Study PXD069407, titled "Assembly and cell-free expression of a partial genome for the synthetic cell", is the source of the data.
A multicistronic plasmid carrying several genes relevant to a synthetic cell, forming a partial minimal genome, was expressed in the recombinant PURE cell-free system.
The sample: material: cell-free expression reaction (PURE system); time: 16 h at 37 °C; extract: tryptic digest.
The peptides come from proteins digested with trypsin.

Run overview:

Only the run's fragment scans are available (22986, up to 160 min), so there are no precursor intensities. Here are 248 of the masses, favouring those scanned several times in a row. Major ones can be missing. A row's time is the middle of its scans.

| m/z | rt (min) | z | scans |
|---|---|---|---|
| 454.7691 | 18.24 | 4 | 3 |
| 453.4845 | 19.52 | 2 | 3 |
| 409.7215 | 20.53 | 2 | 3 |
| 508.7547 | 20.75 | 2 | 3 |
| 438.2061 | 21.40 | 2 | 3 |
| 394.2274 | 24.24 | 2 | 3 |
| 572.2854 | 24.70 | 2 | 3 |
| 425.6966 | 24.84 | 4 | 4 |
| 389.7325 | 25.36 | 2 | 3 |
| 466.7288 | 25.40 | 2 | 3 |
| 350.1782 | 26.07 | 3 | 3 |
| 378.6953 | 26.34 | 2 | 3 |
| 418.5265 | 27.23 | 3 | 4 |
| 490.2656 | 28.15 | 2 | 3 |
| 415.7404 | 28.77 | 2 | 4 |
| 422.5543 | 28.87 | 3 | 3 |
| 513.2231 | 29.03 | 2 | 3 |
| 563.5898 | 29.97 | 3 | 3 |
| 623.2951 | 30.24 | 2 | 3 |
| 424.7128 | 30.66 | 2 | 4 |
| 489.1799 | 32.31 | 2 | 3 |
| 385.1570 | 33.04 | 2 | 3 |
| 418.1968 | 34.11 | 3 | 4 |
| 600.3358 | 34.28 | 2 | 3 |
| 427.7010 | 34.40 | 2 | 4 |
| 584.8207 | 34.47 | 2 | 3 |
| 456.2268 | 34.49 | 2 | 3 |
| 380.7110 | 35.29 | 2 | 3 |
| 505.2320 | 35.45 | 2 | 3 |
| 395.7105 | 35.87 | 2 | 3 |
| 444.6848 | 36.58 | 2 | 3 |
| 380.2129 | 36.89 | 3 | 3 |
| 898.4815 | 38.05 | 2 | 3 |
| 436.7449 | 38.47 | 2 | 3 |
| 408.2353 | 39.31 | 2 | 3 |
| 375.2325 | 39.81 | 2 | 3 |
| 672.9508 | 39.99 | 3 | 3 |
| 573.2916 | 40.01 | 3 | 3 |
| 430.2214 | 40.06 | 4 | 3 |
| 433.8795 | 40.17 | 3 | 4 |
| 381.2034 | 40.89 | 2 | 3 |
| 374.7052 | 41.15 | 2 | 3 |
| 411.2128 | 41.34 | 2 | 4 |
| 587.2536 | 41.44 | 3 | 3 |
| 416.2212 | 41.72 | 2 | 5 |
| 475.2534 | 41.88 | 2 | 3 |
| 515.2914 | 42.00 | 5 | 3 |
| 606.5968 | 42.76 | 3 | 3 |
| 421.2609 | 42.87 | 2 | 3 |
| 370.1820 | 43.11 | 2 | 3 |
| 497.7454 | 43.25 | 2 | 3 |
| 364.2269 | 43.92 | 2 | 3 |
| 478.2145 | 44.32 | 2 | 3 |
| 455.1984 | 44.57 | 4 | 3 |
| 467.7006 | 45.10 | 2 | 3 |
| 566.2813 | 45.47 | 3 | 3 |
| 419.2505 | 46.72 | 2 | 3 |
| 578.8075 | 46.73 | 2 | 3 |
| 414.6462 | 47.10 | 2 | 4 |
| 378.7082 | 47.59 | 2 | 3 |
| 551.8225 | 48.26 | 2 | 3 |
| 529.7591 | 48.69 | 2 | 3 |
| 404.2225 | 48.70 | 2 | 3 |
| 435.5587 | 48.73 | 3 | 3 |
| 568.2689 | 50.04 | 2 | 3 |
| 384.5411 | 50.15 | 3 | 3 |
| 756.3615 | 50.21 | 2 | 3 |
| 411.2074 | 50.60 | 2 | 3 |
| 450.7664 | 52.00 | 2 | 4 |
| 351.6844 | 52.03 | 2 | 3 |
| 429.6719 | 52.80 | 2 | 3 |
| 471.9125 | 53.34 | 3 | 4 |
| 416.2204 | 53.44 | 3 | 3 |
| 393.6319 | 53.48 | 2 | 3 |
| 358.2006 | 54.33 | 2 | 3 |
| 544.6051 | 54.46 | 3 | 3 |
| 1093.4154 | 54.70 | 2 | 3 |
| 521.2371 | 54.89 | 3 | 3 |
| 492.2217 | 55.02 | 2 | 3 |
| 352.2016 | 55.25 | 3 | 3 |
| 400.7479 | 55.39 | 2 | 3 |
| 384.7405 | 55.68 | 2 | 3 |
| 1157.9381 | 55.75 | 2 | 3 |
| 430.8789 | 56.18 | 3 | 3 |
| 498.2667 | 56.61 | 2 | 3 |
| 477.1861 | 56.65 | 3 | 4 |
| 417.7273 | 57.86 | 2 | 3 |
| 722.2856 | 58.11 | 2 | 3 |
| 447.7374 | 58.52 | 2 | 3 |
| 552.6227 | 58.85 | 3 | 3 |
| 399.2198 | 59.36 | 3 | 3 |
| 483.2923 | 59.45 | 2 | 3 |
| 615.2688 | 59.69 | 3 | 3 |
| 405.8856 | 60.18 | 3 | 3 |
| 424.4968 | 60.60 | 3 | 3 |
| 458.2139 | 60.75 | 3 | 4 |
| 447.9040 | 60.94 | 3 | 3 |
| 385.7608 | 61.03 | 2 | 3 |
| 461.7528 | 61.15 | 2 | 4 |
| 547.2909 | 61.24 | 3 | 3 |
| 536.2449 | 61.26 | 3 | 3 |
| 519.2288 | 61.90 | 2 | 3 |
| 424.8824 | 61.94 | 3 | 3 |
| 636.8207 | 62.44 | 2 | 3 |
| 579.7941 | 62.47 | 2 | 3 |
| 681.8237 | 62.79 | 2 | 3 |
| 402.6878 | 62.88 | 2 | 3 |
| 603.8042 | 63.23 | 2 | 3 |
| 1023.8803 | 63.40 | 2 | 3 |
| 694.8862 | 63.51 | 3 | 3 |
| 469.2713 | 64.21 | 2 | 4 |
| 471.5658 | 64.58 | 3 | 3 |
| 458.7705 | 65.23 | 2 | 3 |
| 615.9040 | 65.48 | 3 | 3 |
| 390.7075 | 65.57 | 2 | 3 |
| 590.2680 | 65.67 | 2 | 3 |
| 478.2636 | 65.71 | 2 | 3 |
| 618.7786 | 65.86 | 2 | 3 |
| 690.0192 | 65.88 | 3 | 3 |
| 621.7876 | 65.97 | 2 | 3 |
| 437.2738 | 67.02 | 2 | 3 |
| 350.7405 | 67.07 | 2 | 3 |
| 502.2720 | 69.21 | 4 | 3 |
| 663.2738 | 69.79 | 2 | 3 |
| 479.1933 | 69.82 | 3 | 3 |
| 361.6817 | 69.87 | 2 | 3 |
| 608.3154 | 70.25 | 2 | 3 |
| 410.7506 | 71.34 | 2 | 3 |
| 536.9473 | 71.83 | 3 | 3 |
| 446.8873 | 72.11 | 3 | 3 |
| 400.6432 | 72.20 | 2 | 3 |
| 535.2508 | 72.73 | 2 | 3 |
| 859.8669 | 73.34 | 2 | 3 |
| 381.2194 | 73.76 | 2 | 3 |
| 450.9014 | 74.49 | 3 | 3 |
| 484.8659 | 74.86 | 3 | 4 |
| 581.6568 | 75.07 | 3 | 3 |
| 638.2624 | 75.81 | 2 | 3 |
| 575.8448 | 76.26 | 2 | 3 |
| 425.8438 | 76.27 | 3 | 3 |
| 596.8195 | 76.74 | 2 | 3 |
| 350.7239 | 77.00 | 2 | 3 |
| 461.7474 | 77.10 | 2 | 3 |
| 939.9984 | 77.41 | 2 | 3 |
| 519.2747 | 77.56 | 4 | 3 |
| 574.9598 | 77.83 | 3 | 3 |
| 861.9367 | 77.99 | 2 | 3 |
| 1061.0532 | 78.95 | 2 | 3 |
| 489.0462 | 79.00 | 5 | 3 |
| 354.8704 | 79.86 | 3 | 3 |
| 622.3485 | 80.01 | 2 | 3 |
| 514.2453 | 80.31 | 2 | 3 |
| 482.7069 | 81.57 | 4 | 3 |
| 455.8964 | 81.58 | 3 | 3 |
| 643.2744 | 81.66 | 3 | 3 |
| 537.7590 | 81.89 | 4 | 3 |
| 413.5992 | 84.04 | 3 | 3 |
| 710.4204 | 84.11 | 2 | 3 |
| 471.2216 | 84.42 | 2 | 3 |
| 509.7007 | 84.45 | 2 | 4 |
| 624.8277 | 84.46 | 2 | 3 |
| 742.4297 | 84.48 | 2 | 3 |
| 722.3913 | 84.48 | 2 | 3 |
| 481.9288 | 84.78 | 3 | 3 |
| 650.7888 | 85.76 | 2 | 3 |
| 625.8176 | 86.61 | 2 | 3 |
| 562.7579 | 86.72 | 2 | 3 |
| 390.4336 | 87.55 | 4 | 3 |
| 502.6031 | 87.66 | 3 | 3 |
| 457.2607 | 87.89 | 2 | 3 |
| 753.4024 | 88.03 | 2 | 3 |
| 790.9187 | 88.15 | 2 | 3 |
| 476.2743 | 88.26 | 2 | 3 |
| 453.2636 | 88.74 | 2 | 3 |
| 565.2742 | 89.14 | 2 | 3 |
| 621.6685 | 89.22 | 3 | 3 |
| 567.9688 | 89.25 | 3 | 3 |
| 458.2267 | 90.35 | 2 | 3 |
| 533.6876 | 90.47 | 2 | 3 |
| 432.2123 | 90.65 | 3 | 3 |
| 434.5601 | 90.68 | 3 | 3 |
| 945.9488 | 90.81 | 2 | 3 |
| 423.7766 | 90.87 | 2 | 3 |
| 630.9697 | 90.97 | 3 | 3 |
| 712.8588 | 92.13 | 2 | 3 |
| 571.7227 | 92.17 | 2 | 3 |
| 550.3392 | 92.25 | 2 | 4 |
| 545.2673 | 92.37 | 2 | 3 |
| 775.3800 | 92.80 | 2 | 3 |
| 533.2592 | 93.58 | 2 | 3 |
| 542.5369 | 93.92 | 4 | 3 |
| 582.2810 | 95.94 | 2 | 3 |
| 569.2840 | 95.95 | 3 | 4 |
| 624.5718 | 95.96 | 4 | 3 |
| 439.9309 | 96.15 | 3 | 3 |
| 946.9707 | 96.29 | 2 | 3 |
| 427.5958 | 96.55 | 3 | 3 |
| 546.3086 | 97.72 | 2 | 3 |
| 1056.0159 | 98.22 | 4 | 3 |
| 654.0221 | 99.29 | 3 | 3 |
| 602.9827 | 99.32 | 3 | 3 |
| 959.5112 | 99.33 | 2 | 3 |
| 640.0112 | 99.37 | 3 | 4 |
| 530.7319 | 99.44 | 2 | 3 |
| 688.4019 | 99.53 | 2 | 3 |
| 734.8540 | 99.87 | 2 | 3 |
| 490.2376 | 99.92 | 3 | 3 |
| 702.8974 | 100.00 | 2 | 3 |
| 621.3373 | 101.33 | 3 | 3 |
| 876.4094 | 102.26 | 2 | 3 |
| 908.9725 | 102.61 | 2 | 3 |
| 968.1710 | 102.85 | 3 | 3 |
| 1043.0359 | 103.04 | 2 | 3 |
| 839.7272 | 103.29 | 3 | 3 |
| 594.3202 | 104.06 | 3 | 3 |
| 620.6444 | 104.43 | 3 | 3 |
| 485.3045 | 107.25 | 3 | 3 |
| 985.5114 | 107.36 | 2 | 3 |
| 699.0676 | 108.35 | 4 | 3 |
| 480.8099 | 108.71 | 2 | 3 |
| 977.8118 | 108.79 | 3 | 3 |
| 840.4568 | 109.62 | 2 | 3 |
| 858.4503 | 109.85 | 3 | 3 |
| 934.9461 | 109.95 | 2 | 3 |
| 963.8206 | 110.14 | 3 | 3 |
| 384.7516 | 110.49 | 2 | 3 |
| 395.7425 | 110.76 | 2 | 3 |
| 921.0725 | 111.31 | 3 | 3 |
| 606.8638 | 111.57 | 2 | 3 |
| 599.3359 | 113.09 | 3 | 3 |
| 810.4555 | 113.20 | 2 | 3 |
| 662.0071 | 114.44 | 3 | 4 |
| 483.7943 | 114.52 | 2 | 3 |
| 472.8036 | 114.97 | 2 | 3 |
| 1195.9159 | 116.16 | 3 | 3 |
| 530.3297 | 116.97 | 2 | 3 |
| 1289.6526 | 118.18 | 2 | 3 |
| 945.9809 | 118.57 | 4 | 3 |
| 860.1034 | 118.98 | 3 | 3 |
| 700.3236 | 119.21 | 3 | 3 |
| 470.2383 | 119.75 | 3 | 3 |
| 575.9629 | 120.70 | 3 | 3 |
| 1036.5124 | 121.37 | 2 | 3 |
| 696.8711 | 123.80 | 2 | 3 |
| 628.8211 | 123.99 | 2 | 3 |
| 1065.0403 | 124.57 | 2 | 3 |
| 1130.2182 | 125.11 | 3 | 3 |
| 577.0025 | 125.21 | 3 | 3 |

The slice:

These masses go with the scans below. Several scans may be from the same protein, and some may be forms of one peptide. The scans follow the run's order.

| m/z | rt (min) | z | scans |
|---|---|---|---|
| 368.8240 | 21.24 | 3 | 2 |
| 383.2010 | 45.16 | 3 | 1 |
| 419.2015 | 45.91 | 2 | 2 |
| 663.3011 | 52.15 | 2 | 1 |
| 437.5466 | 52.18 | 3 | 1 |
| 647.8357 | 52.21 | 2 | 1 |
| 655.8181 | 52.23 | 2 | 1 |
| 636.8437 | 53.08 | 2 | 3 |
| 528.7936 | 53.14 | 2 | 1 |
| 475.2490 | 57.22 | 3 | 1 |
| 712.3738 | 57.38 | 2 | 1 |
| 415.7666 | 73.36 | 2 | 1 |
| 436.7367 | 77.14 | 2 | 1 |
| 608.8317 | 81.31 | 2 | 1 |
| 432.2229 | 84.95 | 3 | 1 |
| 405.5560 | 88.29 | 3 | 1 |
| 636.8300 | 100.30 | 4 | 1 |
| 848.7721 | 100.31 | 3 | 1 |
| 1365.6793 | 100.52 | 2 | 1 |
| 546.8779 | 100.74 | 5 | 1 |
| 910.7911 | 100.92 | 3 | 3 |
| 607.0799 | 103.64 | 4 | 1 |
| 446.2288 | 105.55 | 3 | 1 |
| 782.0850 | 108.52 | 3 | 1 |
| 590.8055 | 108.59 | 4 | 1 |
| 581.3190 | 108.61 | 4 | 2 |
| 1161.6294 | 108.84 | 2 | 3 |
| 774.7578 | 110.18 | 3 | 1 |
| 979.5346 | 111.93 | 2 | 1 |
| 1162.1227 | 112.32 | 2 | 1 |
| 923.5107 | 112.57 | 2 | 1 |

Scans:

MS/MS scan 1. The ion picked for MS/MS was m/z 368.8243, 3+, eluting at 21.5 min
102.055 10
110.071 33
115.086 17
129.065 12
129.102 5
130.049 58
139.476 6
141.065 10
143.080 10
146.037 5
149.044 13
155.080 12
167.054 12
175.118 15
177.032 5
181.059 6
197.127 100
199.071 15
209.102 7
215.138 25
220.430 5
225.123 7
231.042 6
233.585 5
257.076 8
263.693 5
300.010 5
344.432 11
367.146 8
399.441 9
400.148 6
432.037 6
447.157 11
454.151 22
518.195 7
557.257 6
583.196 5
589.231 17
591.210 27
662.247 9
Proposed sequence: no confident match

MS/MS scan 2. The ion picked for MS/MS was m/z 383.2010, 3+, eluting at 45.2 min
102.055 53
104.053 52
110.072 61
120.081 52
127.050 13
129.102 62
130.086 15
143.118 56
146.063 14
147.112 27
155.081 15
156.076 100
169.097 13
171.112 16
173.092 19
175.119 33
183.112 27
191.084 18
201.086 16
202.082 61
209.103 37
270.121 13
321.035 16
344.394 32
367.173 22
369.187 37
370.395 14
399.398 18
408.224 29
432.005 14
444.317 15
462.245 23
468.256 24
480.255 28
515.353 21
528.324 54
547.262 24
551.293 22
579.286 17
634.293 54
Proposed sequence: AHGTIAEVVNH (almost certain)
Protein: 1-acyl-sn-glycerol-3-phosphate acyltransferase (plsC, P26647, Escherichia coli)
Fragment matches: 156.076 y(1)+; 270.121 y(2)+; 369.187 y(3)+; 468.256 y(4)+; 209.103 b(2)+; 367.173 b(4)+; 480.255 b(5)+; 551.293 b(6)+; 127.050 y(2)-NH3++; 579.286 y(5)-H2O+; 462.245 b(5)-H2O+; 102.055 imm. E; 110.072 imm. H

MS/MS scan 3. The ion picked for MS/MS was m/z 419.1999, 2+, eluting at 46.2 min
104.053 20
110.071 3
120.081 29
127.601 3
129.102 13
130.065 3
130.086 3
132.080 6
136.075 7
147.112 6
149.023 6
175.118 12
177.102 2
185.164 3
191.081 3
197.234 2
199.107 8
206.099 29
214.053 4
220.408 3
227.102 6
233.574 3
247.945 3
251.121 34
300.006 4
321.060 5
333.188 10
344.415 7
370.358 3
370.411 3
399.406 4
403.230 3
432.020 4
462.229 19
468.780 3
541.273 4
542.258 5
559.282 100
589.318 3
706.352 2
Proposed sequence: MFPEGTR (almost certain)
Protein: 1-acyl-sn-glycerol-3-phosphate acyltransferase (plsC, P26647, Escherichia coli)
Fragment matches: 175.118 y(1)+; 333.188 y(3)+; 462.229 y(4)+; 559.282 y(5)+; 706.352 y(6)+; 541.273 y(5)-H2O+; 542.258 y(5)-NH3+; 251.121 a(2)+; 199.107 internal PE-CO; 227.102 internal PE; 104.053 imm. M; 120.081 imm. F

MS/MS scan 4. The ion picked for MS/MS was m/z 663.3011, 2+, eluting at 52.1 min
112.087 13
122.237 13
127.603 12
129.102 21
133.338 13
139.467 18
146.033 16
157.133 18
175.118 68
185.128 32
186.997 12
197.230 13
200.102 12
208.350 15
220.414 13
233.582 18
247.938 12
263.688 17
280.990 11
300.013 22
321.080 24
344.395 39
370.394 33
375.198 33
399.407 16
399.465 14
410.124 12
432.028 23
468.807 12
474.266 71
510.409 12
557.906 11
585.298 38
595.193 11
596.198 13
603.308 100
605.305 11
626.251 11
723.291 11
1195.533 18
Proposed sequence: IAELDKEVAER + an iron(III) ion in place of three protons (+52.911 Da) (site open) (highly likely)
Protein: 1-acyl-sn-glycerol-3-phosphate acyltransferase (plsC, P26647, Escherichia coli)
Fragment matches: 175.118 y(1)+; 375.198 y(3)+; 474.266 y(4)+; 603.308 y(5)+; 185.128 b(2)+; 595.193 b(5)+; 723.291 b(6)+; 585.298 y(5)-H2O+; 157.133 a(2)+; 410.124 internal LD[Cation:Fe]K; 112.087 imm. R-NH3

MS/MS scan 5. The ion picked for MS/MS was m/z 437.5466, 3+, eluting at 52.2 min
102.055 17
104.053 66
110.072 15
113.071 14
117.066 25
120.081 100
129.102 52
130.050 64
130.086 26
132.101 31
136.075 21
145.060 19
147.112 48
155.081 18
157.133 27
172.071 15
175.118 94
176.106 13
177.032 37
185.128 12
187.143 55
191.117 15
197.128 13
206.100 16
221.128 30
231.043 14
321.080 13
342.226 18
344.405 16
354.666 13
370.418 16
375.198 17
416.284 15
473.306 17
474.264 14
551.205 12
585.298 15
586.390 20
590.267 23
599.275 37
Relative to scan 4, the neutral mass is about 14.97 Da lighter. Recurring here: that scan's b(2)+, y(1)+, y(3)+ and y(4)+.
Proposed sequence: IAELDKEVAER with a calcium ion in place of two protons (+37.947 Da) (unlocalised) (highly likely)
Protein: 1-acyl-sn-glycerol-3-phosphate acyltransferase (plsC, P26647, Escherichia coli)
Fragment matches: 175.118 y(1)+; 375.198 y(3)+; 474.264 y(4)+; 599.275 y(10)++; 185.128 b(2)+; 354.666 b(6)++; 585.298 y(5)-H2O+; 590.267 y(10)-H2O++; 157.133 a(2)+; 102.055 imm. E

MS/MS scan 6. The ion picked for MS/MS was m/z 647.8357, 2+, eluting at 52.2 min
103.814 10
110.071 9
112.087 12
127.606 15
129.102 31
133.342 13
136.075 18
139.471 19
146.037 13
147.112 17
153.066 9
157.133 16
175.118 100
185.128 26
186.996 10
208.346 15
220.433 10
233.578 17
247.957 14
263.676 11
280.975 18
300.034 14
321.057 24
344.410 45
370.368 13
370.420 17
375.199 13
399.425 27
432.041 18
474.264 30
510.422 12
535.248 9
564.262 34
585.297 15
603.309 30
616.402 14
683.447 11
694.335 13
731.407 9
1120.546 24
Against scan 5, this peptide measures about 15.96 Da lighter. Shared peaks include that scan's b(2)+, y(1)+, y(3)+ and y(4)+.
Proposed sequence: IAELDKEVAER plus a sodium ion in place of a proton (+21.982 Da), site not determined (highly likely)
Protein: 1-acyl-sn-glycerol-3-phosphate acyltransferase (plsC, P26647, Escherichia coli)
Fragment matches: 175.118 y(1)+; 375.199 y(3)+; 474.264 y(4)+; 603.309 y(5)+; 731.407 y(6)+; 185.128 b(2)+; 564.262 b(5)+; 1120.546 b(10)+; 585.297 y(5)-H2O+; 157.133 a(2)+; 112.087 imm. R-NH3

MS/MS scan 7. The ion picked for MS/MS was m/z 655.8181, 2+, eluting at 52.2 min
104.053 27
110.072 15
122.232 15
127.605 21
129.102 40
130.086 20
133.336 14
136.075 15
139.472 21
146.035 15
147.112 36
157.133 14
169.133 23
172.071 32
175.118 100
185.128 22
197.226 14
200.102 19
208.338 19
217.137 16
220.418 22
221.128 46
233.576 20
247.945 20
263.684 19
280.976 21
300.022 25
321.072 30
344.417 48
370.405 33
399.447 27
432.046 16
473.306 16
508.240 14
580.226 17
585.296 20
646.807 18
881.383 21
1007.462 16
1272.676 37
Proposed sequence: unknown

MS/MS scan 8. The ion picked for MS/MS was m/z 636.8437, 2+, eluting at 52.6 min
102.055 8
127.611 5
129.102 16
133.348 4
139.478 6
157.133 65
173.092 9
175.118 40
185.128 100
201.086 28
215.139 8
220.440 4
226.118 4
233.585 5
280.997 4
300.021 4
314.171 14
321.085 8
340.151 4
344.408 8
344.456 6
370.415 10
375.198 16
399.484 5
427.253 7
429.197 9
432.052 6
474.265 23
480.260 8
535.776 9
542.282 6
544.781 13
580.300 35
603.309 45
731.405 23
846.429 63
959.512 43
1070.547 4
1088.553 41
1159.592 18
Compared with scan 6, the neutral mass is about 21.98 Da lighter. Recurring here: that scan's b(2)+, y(1)+, y(3)+, y(4)+, y(5)+ and y(6)+. Shifted by that mass: that scan's b(5)+ to 542.282.
Proposed sequence: IAELDKEVAER (almost certain)
Protein: 1-acyl-sn-glycerol-3-phosphate acyltransferase (plsC, P26647, Escherichia coli)
Fragment matches: 175.118 y(1)+; 375.198 y(3)+; 474.265 y(4)+; 603.309 y(5)+; 731.405 y(6)+; 846.429 y(7)+; 959.512 y(8)+; 480.260 y(8)++; 1088.553 y(9)+; 544.781 y(9)++; 1159.592 y(10)+; 580.300 y(10)++; 185.128 b(2)+; 314.171 b(3)+; 427.253 b(4)+; 542.282 b(5)+; 1070.547 y(9)-H2O+; 535.776 y(9)-H2O++; 157.133 a(2)+; 173.092 internal AE-CO; 201.086 internal AE; 429.197 internal AELD; 102.055 imm. E

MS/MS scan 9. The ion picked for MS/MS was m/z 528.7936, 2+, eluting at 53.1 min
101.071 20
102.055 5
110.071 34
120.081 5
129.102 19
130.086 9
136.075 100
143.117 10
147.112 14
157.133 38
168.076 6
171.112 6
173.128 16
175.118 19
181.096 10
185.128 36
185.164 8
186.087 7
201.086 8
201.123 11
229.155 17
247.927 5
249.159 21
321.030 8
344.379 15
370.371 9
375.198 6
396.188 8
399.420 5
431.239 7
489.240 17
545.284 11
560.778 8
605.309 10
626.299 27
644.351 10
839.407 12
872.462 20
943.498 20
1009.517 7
Proposed sequence: IAEVVNHFK (almost certain)
Protein: 1-acyl-sn-glycerol-3-phosphate acyltransferase (plsC, P26647, Escherichia coli)
Fragment matches: 147.112 y(1)+; 431.239 y(3)+; 545.284 y(4)+; 644.351 y(5)+; 872.462 y(7)+; 943.498 y(8)+; 185.128 b(2)+; 129.102 y(1)-H2O+; 130.086 y(1)-NH3+; 157.133 a(2)+; 102.055 imm. E; 110.071 imm. H; 120.081 imm. F

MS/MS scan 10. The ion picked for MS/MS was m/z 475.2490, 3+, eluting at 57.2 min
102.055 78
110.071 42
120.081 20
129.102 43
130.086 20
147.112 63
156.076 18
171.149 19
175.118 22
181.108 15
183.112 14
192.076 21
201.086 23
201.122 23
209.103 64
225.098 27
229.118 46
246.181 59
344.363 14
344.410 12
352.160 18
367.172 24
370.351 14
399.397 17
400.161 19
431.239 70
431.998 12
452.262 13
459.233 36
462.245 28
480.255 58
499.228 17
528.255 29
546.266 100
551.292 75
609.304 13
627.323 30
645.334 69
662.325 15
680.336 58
Compared with scan 2, this peptide measures about 276.14 Da heavier. Recurring here: scan 2's b(2)+, b(4)+, b(5)+ and b(6)+. Shifted by that mass: that scan's y(2)+ to 546.266 (y(4)+ here), y(3)+ to 645.334 (y(5)+ here).
Proposed sequence: AHGTIAEVVN[Deamidated]HFK (almost certain)
Protein: 1-acyl-sn-glycerol-3-phosphate acyltransferase (plsC, P26647, Escherichia coli)
Fragment matches: 147.112 y(1)+; 431.239 y(3)+; 546.266 y(4)+; 645.334 y(5)+; 209.103 b(2)+; 367.172 b(4)+; 480.255 b(5)+; 551.292 b(6)+; 680.336 b(7)+; 129.102 y(1)-H2O+; 130.086 y(1)-NH3+; 528.255 y(4)-H2O+; 462.245 b(5)-H2O+; 662.325 b(7)-H2O+; 181.108 a(2)+; 452.262 a(5)+; 201.086 internal AE; 201.122 internal EV-CO; 229.118 internal EV; 352.160 internal VN[Deamidated]H; 400.161 internal N[Deamidated]HF; 499.228 internal VN[Deamidated]HF; 102.055 imm. E; 110.071 imm. H; 120.081 imm. F

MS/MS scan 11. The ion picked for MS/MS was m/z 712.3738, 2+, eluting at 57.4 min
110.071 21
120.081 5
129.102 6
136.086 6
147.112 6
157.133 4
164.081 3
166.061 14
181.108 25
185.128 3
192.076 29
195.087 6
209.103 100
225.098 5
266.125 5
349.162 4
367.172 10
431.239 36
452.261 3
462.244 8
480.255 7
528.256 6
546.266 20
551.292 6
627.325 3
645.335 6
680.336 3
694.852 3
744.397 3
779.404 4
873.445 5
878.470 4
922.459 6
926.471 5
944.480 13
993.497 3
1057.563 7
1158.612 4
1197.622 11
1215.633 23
Same neutral mass as scan 10, in a different charge state and at about the same time. Recurring here: scan 10's b(4)+, b(5)+, b(6)+, b(7)+, y(1)+, y(3)+, y(4)+ and y(5)+.
Proposed sequence: AHGTIAEVVN[Deamidated]HFK (almost certain)
Protein: 1-acyl-sn-glycerol-3-phosphate acyltransferase (plsC, P26647, Escherichia coli)
Fragment matches: 147.112 y(1)+; 431.239 y(3)+; 546.266 y(4)+; 645.335 y(5)+; 744.397 y(6)+; 873.445 y(7)+; 944.480 y(8)+; 1057.563 y(9)+; 1158.612 y(10)+; 1215.633 y(11)+; 209.103 b(2)+; 266.125 b(3)+; 367.172 b(4)+; 480.255 b(5)+; 551.292 b(6)+; 680.336 b(7)+; 779.404 b(8)+; 878.470 b(9)+; 993.497 b(10)+; 129.102 y(1)-H2O+; 528.256 y(4)-H2O+; 926.471 y(8)-H2O+; 1197.622 y(11)-H2O+; 349.162 b(4)-H2O+; 462.244 b(5)-H2O+; 181.108 a(2)+; 452.261 a(5)+; 157.133 internal IA-CO; 185.128 internal IA; 195.087 internal HG; 110.071 imm. H; 120.081 imm. F

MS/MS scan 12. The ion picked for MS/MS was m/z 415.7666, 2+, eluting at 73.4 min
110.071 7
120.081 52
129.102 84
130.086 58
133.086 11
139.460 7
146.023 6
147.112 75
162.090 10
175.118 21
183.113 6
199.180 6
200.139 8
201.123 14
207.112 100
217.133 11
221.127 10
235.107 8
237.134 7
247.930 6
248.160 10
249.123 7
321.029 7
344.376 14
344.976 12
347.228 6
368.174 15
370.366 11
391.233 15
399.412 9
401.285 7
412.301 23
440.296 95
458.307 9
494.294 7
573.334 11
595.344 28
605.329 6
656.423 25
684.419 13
Proposed sequence: unknown

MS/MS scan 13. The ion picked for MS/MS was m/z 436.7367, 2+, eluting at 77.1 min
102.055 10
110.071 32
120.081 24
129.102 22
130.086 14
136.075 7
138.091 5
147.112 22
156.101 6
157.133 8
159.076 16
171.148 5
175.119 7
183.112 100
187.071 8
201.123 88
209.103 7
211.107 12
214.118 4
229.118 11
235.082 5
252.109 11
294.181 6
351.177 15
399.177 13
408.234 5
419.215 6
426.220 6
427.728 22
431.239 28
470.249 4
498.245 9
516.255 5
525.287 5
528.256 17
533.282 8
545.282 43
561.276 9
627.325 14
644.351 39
Against scan 9, the neutral mass is about 184.11 Da lighter. Recurring here: that scan's y(1)+, y(3)+, y(4)+ and y(5)+.
Proposed sequence: EVVNHFK (almost certain)
Protein: 1-acyl-sn-glycerol-3-phosphate acyltransferase (plsC, P26647, Escherichia coli)
Fragment matches: 147.112 y(1)+; 294.181 y(2)+; 431.239 y(3)+; 545.282 y(4)+; 644.351 y(5)+; 229.118 b(2)+; 129.102 y(1)-H2O+; 130.086 y(1)-NH3+; 528.256 y(4)-NH3+; 627.325 y(5)-NH3+; 211.107 b(2)-H2O+; 561.276 b(5)-H2O+; 102.055 a(1)+; 201.123 a(2)+; 427.728 precursor-H2O++; 214.118 internal VN; 252.109 internal NH; 351.177 internal VNH; 399.177 internal NHF; 498.245 internal VNHF; 110.071 imm. H; 120.081 imm. F

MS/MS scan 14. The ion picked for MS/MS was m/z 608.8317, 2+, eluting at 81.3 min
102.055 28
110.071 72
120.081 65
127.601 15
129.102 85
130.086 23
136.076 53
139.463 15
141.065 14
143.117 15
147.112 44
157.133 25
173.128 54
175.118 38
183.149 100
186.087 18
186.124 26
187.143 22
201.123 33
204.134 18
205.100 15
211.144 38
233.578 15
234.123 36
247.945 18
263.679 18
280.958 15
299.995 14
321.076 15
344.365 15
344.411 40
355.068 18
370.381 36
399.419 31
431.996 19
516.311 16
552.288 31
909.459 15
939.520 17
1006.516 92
Proposed sequence: LPPIDVSQYGK (almost certain)
Protein: 1-acyl-sn-glycerol-3-phosphate acyltransferase (plsC, P26647, Escherichia coli)
Fragment matches: 147.112 y(1)+; 204.134 y(2)+; 909.459 y(8)+; 1006.516 y(9)+; 552.288 y(10)++; 211.144 b(2)+; 129.102 y(1)-H2O+; 130.086 y(1)-NH3+; 186.124 y(2)-H2O+; 183.149 a(2)+; 136.076 imm. Y

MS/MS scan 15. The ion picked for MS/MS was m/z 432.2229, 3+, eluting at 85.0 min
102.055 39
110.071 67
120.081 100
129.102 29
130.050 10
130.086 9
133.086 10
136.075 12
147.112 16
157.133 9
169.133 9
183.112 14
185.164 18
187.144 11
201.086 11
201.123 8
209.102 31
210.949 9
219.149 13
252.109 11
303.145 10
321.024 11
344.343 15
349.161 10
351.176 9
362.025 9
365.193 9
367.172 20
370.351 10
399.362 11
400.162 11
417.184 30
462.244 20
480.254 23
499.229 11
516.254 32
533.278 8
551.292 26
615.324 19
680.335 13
Relative to scan 2, this peptide measures about 147.07 Da heavier. Shared peaks include that scan's b(2)+, b(4)+, b(5)+ and b(6)+. Shifted by that mass: that scan's y(1)+ to 303.145 (y(2)+ here), y(2)+ to 417.184 (y(3)+ here), y(3)+ to 516.254 (y(4)+ here), y(4)+ to 615.324 (y(5)+ here).
Proposed sequence: AHGTIAEVVNHF (almost certain)
Protein: 1-acyl-sn-glycerol-3-phosphate acyltransferase (plsC, P26647, Escherichia coli)
Fragment matches: 303.145 y(2)+; 417.184 y(3)+; 516.254 y(4)+; 615.324 y(5)+; 209.102 b(2)+; 367.172 b(4)+; 480.254 b(5)+; 551.292 b(6)+; 680.335 b(7)+; 400.162 y(3)-NH3+; 499.229 y(4)-NH3+; 349.161 b(4)-H2O+; 462.244 b(5)-H2O+; 533.278 b(6)-H2O+; 201.086 internal AE; 252.109 internal NH; 351.176 internal VNH; 102.055 imm. E; 110.071 imm. H; 120.081 imm. F

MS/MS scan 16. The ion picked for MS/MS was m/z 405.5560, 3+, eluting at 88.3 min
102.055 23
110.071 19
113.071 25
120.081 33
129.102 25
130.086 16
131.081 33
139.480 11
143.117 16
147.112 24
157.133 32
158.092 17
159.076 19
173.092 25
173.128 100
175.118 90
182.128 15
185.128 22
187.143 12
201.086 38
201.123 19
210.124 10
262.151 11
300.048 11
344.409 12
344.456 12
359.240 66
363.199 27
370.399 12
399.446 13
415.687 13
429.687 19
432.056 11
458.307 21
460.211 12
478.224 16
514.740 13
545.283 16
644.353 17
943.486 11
Compared with scan 9, this peptide measures about 158.07 Da heavier. The peaks in common include scan 9's y(1)+, y(4)+, y(5)+ and y(8)+.
Proposed sequence: GTIAEVVNHFK (highly likely)
Protein: 1-acyl-sn-glycerol-3-phosphate acyltransferase (plsC, P26647, Escherichia coli)
Fragment matches: 147.112 y(1)+; 545.283 y(4)+; 644.353 y(5)+; 943.486 y(8)+; 159.076 b(2)+; 129.102 y(1)-H2O+; 130.086 y(1)-NH3+; 131.081 a(2)+; 102.055 imm. E; 110.071 imm. H; 120.081 imm. F

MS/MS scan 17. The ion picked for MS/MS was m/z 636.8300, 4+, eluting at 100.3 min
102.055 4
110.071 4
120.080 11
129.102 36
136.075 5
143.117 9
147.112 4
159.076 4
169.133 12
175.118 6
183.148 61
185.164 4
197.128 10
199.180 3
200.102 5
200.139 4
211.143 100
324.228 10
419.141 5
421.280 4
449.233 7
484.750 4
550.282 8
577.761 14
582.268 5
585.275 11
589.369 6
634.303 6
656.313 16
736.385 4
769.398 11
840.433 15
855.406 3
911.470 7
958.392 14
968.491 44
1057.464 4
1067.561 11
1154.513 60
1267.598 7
Proposed sequence: TGAFHAAIAAGVPIIPVC[Cysteinyl]VSTTSNK (highly likely)
Protein: 1-acyl-sn-glycerol-3-phosphate acyltransferase (plsC, P26647, Escherichia coli)
Fragment matches: 147.112 y(1)+; 449.233 y(4)+; 550.282 y(5)+; 736.385 y(7)+; 958.392 y(8)+; 1057.464 y(9)+; 1154.513 y(10)+; 577.761 y(10)++; 1267.598 y(11)+; 634.303 y(11)++; 159.076 b(2)+; 585.275 b(6)+; 656.313 b(7)+; 769.398 b(8)+; 840.433 b(9)+; 911.470 b(10)+; 968.491 b(11)+; 484.750 b(11)++; 1067.561 b(12)+; 129.102 y(1)-H2O+; 169.133 internal VP-CO; 183.148 internal PI-CO; 197.128 internal VP; 200.102 internal AAG; 211.143 internal PI; 324.228 internal PII; 419.141 internal PVC[Cysteinyl]; 421.280 internal PIIP; 110.071 imm. H; 120.080 imm. F

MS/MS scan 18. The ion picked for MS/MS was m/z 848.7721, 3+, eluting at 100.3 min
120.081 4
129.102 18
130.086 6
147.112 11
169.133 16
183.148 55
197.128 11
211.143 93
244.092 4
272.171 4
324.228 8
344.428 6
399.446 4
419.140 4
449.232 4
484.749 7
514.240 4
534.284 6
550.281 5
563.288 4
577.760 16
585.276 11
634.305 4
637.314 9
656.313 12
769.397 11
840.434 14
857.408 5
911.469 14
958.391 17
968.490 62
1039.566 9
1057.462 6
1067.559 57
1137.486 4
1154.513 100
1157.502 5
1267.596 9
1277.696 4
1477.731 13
The same neutral mass as scan 17, at another charge and at about the same time. Shared peaks include scan 17's y(4)+, y(5)+, y(8)+, y(9)+, y(10)+, y(10)++, y(11)+ and y(11)++.
Proposed sequence: TGAFHAAIAAGVPIIPVC[Cysteinyl]VSTTSNK (highly likely)
Protein: 1-acyl-sn-glycerol-3-phosphate acyltransferase (plsC, P26647, Escherichia coli)
Fragment matches: 147.112 y(1)+; 449.232 y(4)+; 550.281 y(5)+; 637.314 y(6)+; 958.391 y(8)+; 1057.462 y(9)+; 1154.513 y(10)+; 577.760 y(10)++; 1267.596 y(11)+; 634.305 y(11)++; 1477.731 y(13)+; 514.240 b(5)+; 585.276 b(6)+; 656.313 b(7)+; 769.397 b(8)+; 840.434 b(9)+; 911.469 b(10)+; 968.490 b(11)+; 484.749 b(11)++; 1067.559 b(12)+; 534.284 b(12)++; 1277.696 b(14)+; 129.102 y(1)-H2O+; 130.086 y(1)-NH3+; 1137.486 y(10)-NH3+; 1039.566 a(12)+; 169.133 internal VP-CO; 183.148 internal PI-CO; 197.128 internal VP; 211.143 internal PI; 324.228 internal PII; 419.140 internal PVC[Cysteinyl]; 120.081 imm. F

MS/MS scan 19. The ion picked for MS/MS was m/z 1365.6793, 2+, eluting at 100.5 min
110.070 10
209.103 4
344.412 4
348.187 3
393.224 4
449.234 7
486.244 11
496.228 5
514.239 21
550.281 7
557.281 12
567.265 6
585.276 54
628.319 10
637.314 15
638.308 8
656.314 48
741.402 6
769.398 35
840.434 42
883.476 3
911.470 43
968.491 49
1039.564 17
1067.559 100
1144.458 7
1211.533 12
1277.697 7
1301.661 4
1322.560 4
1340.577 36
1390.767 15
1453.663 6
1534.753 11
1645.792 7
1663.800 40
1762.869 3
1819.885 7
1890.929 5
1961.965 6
Against scan 18, this peptide measures about 186.05 Da heavier. The peaks in common include that scan's b(9)+, b(10)+, b(11)+, b(12)+, b(14)+, y(4)+, y(5)+ and y(6)+. Moved by the same mass: scan 18's y(8)+ to 1144.458, y(10)+ to 1340.577, y(11)+ to 1453.663, y(13)+ to 1663.800.
Proposed sequence: TGAFHAAIAAGVPIIPVC[Glutathione]VSTTSNK (highly likely)
Protein: 1-acyl-sn-glycerol-3-phosphate acyltransferase (plsC, P26647, Escherichia coli)
Fragment matches: 348.187 y(3)+; 449.234 y(4)+; 550.281 y(5)+; 637.314 y(6)+; 1144.458 y(8)+; 1340.577 y(10)+; 1453.663 y(11)+; 1663.800 y(13)+; 1762.869 y(14)+; 1819.885 y(15)+; 1890.929 y(16)+; 1961.965 y(17)+; 514.239 b(5)+; 585.276 b(6)+; 656.314 b(7)+; 769.398 b(8)+; 840.434 b(9)+; 911.470 b(10)+; 968.491 b(11)+; 1067.559 b(12)+; 1277.697 b(14)+; 1322.560 y(10)-H2O+; 1645.792 y(13)-H2O+; 496.228 b(5)-H2O+; 567.265 b(6)-H2O+; 638.308 b(7)-H2O+; 486.244 a(5)+; 557.281 a(6)+; 628.319 a(7)+; 741.402 a(8)+; 883.476 a(10)+; 1039.564 a(12)+; 209.103 internal HA; 393.224 internal HAAI; 110.070 imm. H

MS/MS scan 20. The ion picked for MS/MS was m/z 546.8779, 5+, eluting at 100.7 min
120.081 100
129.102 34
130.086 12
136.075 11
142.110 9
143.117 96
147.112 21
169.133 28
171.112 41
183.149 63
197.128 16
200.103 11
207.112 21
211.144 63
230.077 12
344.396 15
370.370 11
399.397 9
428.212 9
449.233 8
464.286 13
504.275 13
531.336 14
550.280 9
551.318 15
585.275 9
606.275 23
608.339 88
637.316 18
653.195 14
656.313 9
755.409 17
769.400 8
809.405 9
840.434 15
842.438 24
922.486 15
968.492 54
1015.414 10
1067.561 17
Proposed sequence: TGAFHAAIAAGVPIIPVC[Glutathione]VSTTSNK (less likely)
Protein: 1-acyl-sn-glycerol-3-phosphate acyltransferase (plsC, P26647, Escherichia coli), if the peptide is right
Fragment matches: 147.112 y(1)+; 449.233 y(4)+; 550.280 y(5)+; 637.316 y(6)+; 585.275 b(6)+; 656.313 b(7)+; 769.400 b(8)+; 840.434 b(9)+; 968.492 b(11)+; 1067.561 b(12)+; 129.102 y(1)-H2O+; 130.086 y(1)-NH3+; 200.103 internal AAG; 120.081 imm. F

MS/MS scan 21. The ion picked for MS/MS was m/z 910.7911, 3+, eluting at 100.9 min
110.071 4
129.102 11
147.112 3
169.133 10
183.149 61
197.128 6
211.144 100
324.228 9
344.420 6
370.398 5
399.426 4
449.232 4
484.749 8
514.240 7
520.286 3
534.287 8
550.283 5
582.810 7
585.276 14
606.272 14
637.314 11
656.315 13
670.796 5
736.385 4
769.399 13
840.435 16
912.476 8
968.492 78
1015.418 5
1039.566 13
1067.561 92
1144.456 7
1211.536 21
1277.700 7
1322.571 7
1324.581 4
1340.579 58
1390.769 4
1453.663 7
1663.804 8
The same neutral mass as scan 19, in a different charge state and at about the same time. The peaks in common include that scan's b(14)+, y(4)+, y(5)+, y(6)+, y(8)+, y(10)+, y(11)+ and y(13)+.
Proposed sequence: TGAFHAAIAAGVPIIPVC[Glutathione]VSTTSNK (highly likely)
Protein: 1-acyl-sn-glycerol-3-phosphate acyltransferase (plsC, P26647, Escherichia coli)
Fragment matches: 147.112 y(1)+; 449.232 y(4)+; 550.283 y(5)+; 637.314 y(6)+; 736.385 y(7)+; 1144.456 y(8)+; 1340.579 y(10)+; 670.796 y(10)++; 1453.663 y(11)+; 1663.804 y(13)+; 514.240 b(5)+; 585.276 b(6)+; 656.315 b(7)+; 769.399 b(8)+; 840.435 b(9)+; 968.492 b(11)+; 484.749 b(11)++; 1067.561 b(12)+; 534.287 b(12)++; 582.810 b(13)++; 1277.700 b(14)+; 1390.769 b(15)+; 129.102 y(1)-H2O+; 1322.571 y(10)-H2O+; 1039.566 a(12)+; 169.133 internal VP-CO; 183.149 internal PI-CO; 197.128 internal VP; 211.144 internal PI; 324.228 internal PII; 110.071 imm. H

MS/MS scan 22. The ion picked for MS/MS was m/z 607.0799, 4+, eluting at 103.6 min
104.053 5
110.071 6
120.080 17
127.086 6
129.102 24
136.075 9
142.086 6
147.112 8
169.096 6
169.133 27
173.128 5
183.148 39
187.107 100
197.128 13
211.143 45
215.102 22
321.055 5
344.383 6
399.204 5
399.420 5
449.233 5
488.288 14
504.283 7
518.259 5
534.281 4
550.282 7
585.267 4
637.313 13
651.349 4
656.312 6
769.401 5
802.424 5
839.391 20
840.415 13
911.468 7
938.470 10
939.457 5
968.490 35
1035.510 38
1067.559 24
Against scan 17, the neutral mass is about 119.00 Da lighter. The peaks in common include scan 17's b(7)+, b(8)+, b(10)+, b(11)+, b(12)+, y(1)+, y(4)+ and y(5)+. Moved by the same mass, divided by the ion's charge: scan 17's y(8)+ to 839.391, y(10)+ to 1035.510, y(10)++ to 518.259.
Proposed sequence: TGAFHAAIAAGVPIIPVCVSTTSNK (almost certain)
Protein: 1-acyl-sn-glycerol-3-phosphate acyltransferase (plsC, P26647, Escherichia coli)
Fragment matches: 147.112 y(1)+; 449.233 y(4)+; 550.282 y(5)+; 637.313 y(6)+; 839.391 y(8)+; 1035.510 y(10)+; 518.259 y(10)++; 656.312 b(7)+; 769.401 b(8)+; 911.468 b(10)+; 968.490 b(11)+; 1067.559 b(12)+; 534.281 b(12)++; 129.102 y(1)-H2O+; 399.204 internal PVCV; 110.071 imm. H; 120.080 imm. F

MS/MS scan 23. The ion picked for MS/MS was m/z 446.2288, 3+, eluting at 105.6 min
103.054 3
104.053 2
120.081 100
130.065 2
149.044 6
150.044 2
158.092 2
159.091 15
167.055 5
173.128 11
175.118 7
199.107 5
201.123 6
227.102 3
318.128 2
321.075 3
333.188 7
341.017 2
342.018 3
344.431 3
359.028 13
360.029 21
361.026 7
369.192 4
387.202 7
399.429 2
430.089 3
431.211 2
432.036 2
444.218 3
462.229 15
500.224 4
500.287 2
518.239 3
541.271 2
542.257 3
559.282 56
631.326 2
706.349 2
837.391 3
Against scan 3, this peptide measures about 499.28 Da heavier. The peaks in common include scan 3's y(1)+, y(3)+, y(4)+, y(5)+ and y(6)+.
Proposed sequence: ISIWMFPEGTR (highly likely); else ISWIMFPEGTR (less likely)
Protein: 1-acyl-sn-glycerol-3-phosphate acyltransferase (plsC, P26647, Escherichia coli)
Fragment matches under the best match: 175.118 y(1)+; 333.188 y(3)+; 462.229 y(4)+; 559.282 y(5)+; 706.349 y(6)+; 837.391 y(7)+; 201.123 b(2)+; 500.287 b(4)+; 631.326 b(5)+; 158.092 y(1)-NH3+; 444.218 y(4)-H2O+; 541.271 y(5)-H2O+; 542.257 y(5)-NH3+; 173.128 a(2)+; 199.107 internal PE-CO; 227.102 internal PE; 318.128 internal WM; 369.192 internal SIW-H2O; 387.202 internal SIW; 431.211 internal IWM; 518.239 internal SIWM; 104.053 imm. M; 120.081 imm. F; 159.091 imm. W

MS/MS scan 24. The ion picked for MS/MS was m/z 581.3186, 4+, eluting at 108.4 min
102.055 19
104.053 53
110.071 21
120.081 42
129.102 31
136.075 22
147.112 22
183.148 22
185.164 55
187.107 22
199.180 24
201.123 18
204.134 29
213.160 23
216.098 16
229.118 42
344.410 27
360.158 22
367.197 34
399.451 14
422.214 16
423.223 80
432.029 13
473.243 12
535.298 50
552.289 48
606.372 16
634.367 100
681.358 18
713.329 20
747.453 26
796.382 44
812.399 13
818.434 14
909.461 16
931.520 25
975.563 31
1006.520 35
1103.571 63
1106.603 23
Compared with scan 14, the neutral mass is about 1105.60 Da heavier. Recurring here: that scan's y(1)+, y(2)+, y(8)+, y(9)+ and y(10)++.
Proposed sequence: LHNGLVIVEMLPPIDVSQYGK (almost certain)
Protein: 1-acyl-sn-glycerol-3-phosphate acyltransferase (plsC, P26647, Escherichia coli)
Fragment matches: 147.112 y(1)+; 204.134 y(2)+; 367.197 y(3)+; 681.358 y(6)+; 796.382 y(7)+; 909.461 y(8)+; 1006.520 y(9)+; 1103.571 y(10)+; 552.289 y(10)++; 422.214 b(4)+; 535.298 b(5)+; 634.367 b(6)+; 747.453 b(7)+; 975.563 b(9)+; 1106.603 b(10)+; 129.102 y(1)-H2O+; 187.107 y(2)-NH3+; 606.372 a(6)+; 185.164 internal LV-CO; 201.123 internal VE-CO; 213.160 internal LV; 216.098 internal SQ; 229.118 internal VE; 360.158 internal VEM; 423.223 internal PPID; 473.243 internal IVEM; 102.055 imm. E; 104.053 imm. M; 110.071 imm. H; 136.075 imm. Y

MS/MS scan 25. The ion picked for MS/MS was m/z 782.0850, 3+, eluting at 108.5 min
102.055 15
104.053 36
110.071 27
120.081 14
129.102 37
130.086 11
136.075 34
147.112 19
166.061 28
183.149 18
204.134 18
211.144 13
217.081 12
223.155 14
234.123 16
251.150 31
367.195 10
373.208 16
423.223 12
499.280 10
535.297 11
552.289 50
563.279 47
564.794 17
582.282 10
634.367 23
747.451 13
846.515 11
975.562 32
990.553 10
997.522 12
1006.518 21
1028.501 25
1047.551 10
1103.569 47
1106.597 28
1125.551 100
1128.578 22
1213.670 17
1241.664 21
Proposed sequence: no peptide assigned

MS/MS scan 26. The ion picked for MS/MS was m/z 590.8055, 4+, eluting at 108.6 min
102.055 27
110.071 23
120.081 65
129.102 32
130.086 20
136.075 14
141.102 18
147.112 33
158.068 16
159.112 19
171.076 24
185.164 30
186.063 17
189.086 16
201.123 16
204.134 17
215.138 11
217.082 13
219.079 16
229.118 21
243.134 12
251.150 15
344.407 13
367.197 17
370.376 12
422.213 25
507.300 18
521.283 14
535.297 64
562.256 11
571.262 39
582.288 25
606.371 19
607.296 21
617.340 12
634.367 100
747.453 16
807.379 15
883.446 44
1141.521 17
Against scan 24, the neutral mass is about 37.95 Da heavier. Shared peaks include scan 24's b(4)+, b(5)+, b(6)+, b(7)+, y(1)+, y(2)+ and y(3)+. Moved by the same mass, divided by the ion's charge: scan 24's y(10)+ to 1141.521, y(10)++ to 571.262.
Proposed sequence: LHNGLVIVEMLPPIDVSQYGK plus a calcium ion in place of two protons (+37.947 Da), site not determined (highly likely)
Protein: 1-acyl-sn-glycerol-3-phosphate acyltransferase (plsC, P26647, Escherichia coli)
Fragment matches: 147.112 y(1)+; 204.134 y(2)+; 367.197 y(3)+; 582.288 y(5)+; 1141.521 y(10)+; 571.262 y(10)++; 807.379 y(14)++; 251.150 b(2)+; 422.213 b(4)+; 535.297 b(5)+; 634.367 b(6)+; 747.453 b(7)+; 129.102 y(1)-H2O+; 130.086 y(1)-NH3+; 562.256 y(10)-H2O++; 617.340 b(6)-NH3+; 507.300 a(5)+; 606.371 a(6)+; 201.123 internal VE-CO; 229.118 internal VE; 102.055 imm. E; 110.071 imm. H; 136.075 imm. Y

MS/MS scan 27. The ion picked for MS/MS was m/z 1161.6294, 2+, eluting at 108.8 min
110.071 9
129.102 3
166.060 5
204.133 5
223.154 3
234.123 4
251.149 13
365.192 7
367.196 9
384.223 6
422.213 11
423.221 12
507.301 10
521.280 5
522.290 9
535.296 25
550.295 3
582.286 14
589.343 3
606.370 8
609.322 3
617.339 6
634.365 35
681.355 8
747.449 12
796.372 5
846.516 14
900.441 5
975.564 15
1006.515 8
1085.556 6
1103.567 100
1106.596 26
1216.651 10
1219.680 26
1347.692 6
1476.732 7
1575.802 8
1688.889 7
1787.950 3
Same neutral mass as scan 24, in a different charge state and at about the same time. The peaks in common include that scan's b(7)+, b(9)+, b(10)+, y(2)+, y(3)+, y(6)+, y(9)+ and y(10)+.
Proposed sequence: LHNGLVIVEMLPPIDVSQYGK (almost certain)
Protein: 1-acyl-sn-glycerol-3-phosphate acyltransferase (plsC, P26647, Escherichia coli)
Fragment matches: 204.133 y(2)+; 367.196 y(3)+; 582.286 y(5)+; 681.355 y(6)+; 1006.515 y(9)+; 1103.567 y(10)+; 1216.651 y(11)+; 1347.692 y(12)+; 1476.732 y(13)+; 1575.802 y(14)+; 1688.889 y(15)+; 1787.950 y(16)+; 251.149 b(2)+; 365.192 b(3)+; 422.213 b(4)+; 535.296 b(5)+; 634.365 b(6)+; 747.449 b(7)+; 846.516 b(8)+; 975.564 b(9)+; 1106.596 b(10)+; 1219.680 b(11)+; 129.102 y(1)-H2O+; 1085.556 y(10)-H2O+; 617.339 b(6)-NH3+; 223.154 a(2)+; 507.301 a(5)+; 606.370 a(6)+; 384.223 internal NGLV; 423.221 internal PPID; 522.290 internal PPIDV; 609.322 internal PPIDVS; 110.071 imm. H

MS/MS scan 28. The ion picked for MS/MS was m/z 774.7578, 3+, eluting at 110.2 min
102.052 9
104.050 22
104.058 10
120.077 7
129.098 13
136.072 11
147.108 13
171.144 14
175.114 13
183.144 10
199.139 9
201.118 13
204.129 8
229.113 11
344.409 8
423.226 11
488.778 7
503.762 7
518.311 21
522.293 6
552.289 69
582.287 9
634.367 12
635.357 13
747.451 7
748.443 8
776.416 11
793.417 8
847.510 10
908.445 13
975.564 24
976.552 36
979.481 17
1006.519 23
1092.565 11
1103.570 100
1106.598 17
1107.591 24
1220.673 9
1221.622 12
The same neutral mass as scan 24, in a different charge state, but 2 min later. Recurring here: that scan's b(6)+, b(7)+, b(9)+, b(10)+, y(9)+, y(10)+ and y(10)++.
Proposed sequence: LHNGLVIVEMLPPIDVSQYGK (highly likely)
Protein: 1-acyl-sn-glycerol-3-phosphate acyltransferase (plsC, P26647, Escherichia coli)
Fragment matches: 582.287 y(5)+; 1006.519 y(9)+; 503.762 y(9)++; 1103.570 y(10)+; 552.289 y(10)++; 634.367 b(6)+; 747.451 b(7)+; 975.564 b(9)+; 1106.598 b(10)+; 423.226 internal PPID; 522.293 internal PPIDV

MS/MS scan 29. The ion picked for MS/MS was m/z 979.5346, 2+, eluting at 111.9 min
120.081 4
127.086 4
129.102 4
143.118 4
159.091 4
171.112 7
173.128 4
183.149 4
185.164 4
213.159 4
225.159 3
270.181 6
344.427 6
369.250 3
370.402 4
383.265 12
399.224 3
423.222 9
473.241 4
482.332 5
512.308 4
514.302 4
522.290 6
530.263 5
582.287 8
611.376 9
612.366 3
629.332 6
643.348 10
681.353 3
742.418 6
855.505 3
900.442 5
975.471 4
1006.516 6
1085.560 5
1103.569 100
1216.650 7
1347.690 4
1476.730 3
Relative to scan 27, this peptide measures about 364.19 Da lighter. Recurring here: scan 27's y(5)+, y(6)+, y(9)+, y(10)+, y(11)+, y(12)+ and y(13)+. Moved by the same mass: scan 27's b(5)+ to 171.112 (b(2)+ here), b(6)+ to 270.181 (b(3)+ here), b(7)+ to 383.265 (b(4)+ here), b(8)+ to 482.332 (b(5)+ here), b(9)+ to 611.376 (b(6)+ here).
Proposed sequence: GLVIVEMLPPIDVSQYGK (almost certain)
Protein: 1-acyl-sn-glycerol-3-phosphate acyltransferase (plsC, P26647, Escherichia coli)
Fragment matches: 582.287 y(5)+; 681.353 y(6)+; 1006.516 y(9)+; 1103.569 y(10)+; 1216.650 y(11)+; 1347.690 y(12)+; 1476.730 y(13)+; 171.112 b(2)+; 270.181 b(3)+; 383.265 b(4)+; 482.332 b(5)+; 611.376 b(6)+; 742.418 b(7)+; 855.505 b(8)+; 129.102 y(1)-H2O+; 1085.560 y(10)-H2O+; 143.118 a(2)+; 185.164 internal LV-CO; 213.159 internal LV; 423.222 internal PPID; 473.241 internal IVEM; 522.290 internal PPIDV

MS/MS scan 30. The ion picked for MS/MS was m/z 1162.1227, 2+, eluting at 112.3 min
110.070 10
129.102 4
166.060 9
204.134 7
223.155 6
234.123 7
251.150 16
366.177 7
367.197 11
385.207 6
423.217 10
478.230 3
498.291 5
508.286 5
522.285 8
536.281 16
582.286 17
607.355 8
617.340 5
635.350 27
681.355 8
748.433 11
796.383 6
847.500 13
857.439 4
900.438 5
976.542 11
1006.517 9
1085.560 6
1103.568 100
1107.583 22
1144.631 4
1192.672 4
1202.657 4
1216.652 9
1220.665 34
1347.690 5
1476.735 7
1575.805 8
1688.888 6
Against scan 28, the neutral mass is about 0.98 Da heavier. Shared peaks include that scan's y(5)+, y(9)+ and y(10)+. Moved by the same mass: that scan's b(6)+ to 635.350, b(7)+ to 748.433, b(9)+ to 976.542, b(10)+ to 1107.583.
Proposed sequence: LHN[Deamidated]GLVIVEMLPPIDVSQYGK (almost certain)
Protein: 1-acyl-sn-glycerol-3-phosphate acyltransferase (plsC, P26647, Escherichia coli)
Fragment matches: 204.134 y(2)+; 367.197 y(3)+; 582.286 y(5)+; 681.355 y(6)+; 796.383 y(7)+; 1006.517 y(9)+; 1103.568 y(10)+; 1216.652 y(11)+; 1347.690 y(12)+; 1476.735 y(13)+; 1575.805 y(14)+; 1688.888 y(15)+; 251.150 b(2)+; 366.177 b(3)+; 536.281 b(5)+; 635.350 b(6)+; 748.433 b(7)+; 847.500 b(8)+; 976.542 b(9)+; 1107.583 b(10)+; 1220.665 b(11)+; 129.102 y(1)-H2O+; 478.230 y(4)-NH3+; 1085.560 y(10)-H2O+; 617.340 b(6)-H2O+; 1202.657 b(11)-H2O+; 223.155 a(2)+; 508.286 a(5)+; 607.355 a(6)+; 1192.672 a(11)+; 385.207 internal N[Deamidated]GLV; 110.070 imm. H

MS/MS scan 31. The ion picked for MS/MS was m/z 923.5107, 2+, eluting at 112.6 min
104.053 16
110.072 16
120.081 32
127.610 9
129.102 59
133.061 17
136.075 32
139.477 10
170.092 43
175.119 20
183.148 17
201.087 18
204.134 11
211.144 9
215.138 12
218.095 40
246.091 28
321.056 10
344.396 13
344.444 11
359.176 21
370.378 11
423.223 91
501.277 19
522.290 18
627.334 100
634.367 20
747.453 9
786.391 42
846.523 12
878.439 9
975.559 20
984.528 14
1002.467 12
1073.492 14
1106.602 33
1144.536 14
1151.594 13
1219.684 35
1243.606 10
Compared with scan 27, the neutral mass is about 476.24 Da lighter. The peaks in common include that scan's b(6)+, b(7)+, b(8)+, b(9)+, b(10)+ and b(11)+. Moved by the same mass: scan 27's y(10)+ to 627.334 (y(6)+ here).
Proposed sequence: LHNGLVIVEMLPPIDVS (highly likely)
Protein: 1-acyl-sn-glycerol-3-phosphate acyltransferase (plsC, P26647, Escherichia coli)
Fragment matches: 627.334 y(6)+; 634.367 b(6)+; 747.453 b(7)+; 846.523 b(8)+; 975.559 b(9)+; 1106.602 b(10)+; 1219.684 b(11)+; 423.223 internal PPID; 522.290 internal PPIDV; 104.053 imm. M; 110.072 imm. H

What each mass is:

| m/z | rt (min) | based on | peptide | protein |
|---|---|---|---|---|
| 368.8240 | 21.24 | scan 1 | unknown | - |
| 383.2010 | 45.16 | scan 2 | AHGTIAEVVNH | plsC |
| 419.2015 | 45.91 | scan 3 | MFPEGTR | plsC |
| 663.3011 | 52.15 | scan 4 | IAELDKEVAER with an iron(III) ion in place of three protons (+52.911 Da) (unlocalised) | plsC |
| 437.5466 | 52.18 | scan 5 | IAELDKEVAER, carrying a calcium ion in place of two protons (+37.947 Da) at an undetermined site | plsC |
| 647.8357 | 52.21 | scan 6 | IAELDKEVAER plus a sodium ion in place of a proton (+21.982 Da), site not determined | plsC |
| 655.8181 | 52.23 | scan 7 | unknown | - |
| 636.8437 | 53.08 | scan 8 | IAELDKEVAER | plsC |
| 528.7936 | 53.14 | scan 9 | IAEVVNHFK | plsC |
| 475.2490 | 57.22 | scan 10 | AHGTIAEVVN[Deamidated]HFK | plsC |
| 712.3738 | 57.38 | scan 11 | AHGTIAEVVN[Deamidated]HFK | plsC |
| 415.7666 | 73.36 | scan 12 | unknown | - |
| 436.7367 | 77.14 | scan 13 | EVVNHFK | plsC |
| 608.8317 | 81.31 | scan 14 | LPPIDVSQYGK | plsC |
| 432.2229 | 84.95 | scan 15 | AHGTIAEVVNHF | plsC |
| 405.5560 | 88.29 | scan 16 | GTIAEVVNHFK | plsC |
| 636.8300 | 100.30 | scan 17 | TGAFHAAIAAGVPIIPVC[Cysteinyl]VSTTSNK | plsC |
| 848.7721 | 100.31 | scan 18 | TGAFHAAIAAGVPIIPVC[Cysteinyl]VSTTSNK | plsC |
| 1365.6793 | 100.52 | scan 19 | TGAFHAAIAAGVPIIPVC[Glutathione]VSTTSNK | plsC |
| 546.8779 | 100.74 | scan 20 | TGAFHAAIAAGVPIIPVC[Glutathione]VSTTSNK (only a guess) | plsC, if the peptide is right |
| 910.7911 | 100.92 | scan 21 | TGAFHAAIAAGVPIIPVC[Glutathione]VSTTSNK | plsC |
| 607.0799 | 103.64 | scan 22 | TGAFHAAIAAGVPIIPVCVSTTSNK | plsC |
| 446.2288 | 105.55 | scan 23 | ISIWMFPEGTR | plsC |
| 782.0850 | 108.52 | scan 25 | unknown | - |
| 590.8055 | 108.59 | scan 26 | LHNGLVIVEMLPPIDVSQYGK and a calcium ion in place of two protons (+37.947 Da), position not fixed by the fragments | plsC |
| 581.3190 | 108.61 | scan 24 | LHNGLVIVEMLPPIDVSQYGK | plsC |
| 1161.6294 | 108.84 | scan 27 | LHNGLVIVEMLPPIDVSQYGK | plsC |
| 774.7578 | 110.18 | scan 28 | LHNGLVIVEMLPPIDVSQYGK | plsC |
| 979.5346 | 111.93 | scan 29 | GLVIVEMLPPIDVSQYGK | plsC |
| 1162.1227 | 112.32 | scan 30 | LHN[Deamidated]GLVIVEMLPPIDVSQYGK | plsC |
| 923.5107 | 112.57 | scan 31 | LHNGLVIVEMLPPIDVS | plsC |

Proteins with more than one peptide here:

- Scans 2, 3, 4, 5, 6, 8, 9, 10, 11, 13, 14, 15, 16, 17, 18, 19, 21, 22, 23, 24, 26, 27, 28, 29, 30 and 31: 14 peptides of 1-acyl-sn-glycerol-3-phosphate acyltransferase (plsC, P26647, Escherichia coli). These scans cover residues 124-136, 140-150, 161-185, 191-211 and 229-239 of its 245 residues. Scan 20 may belong here too.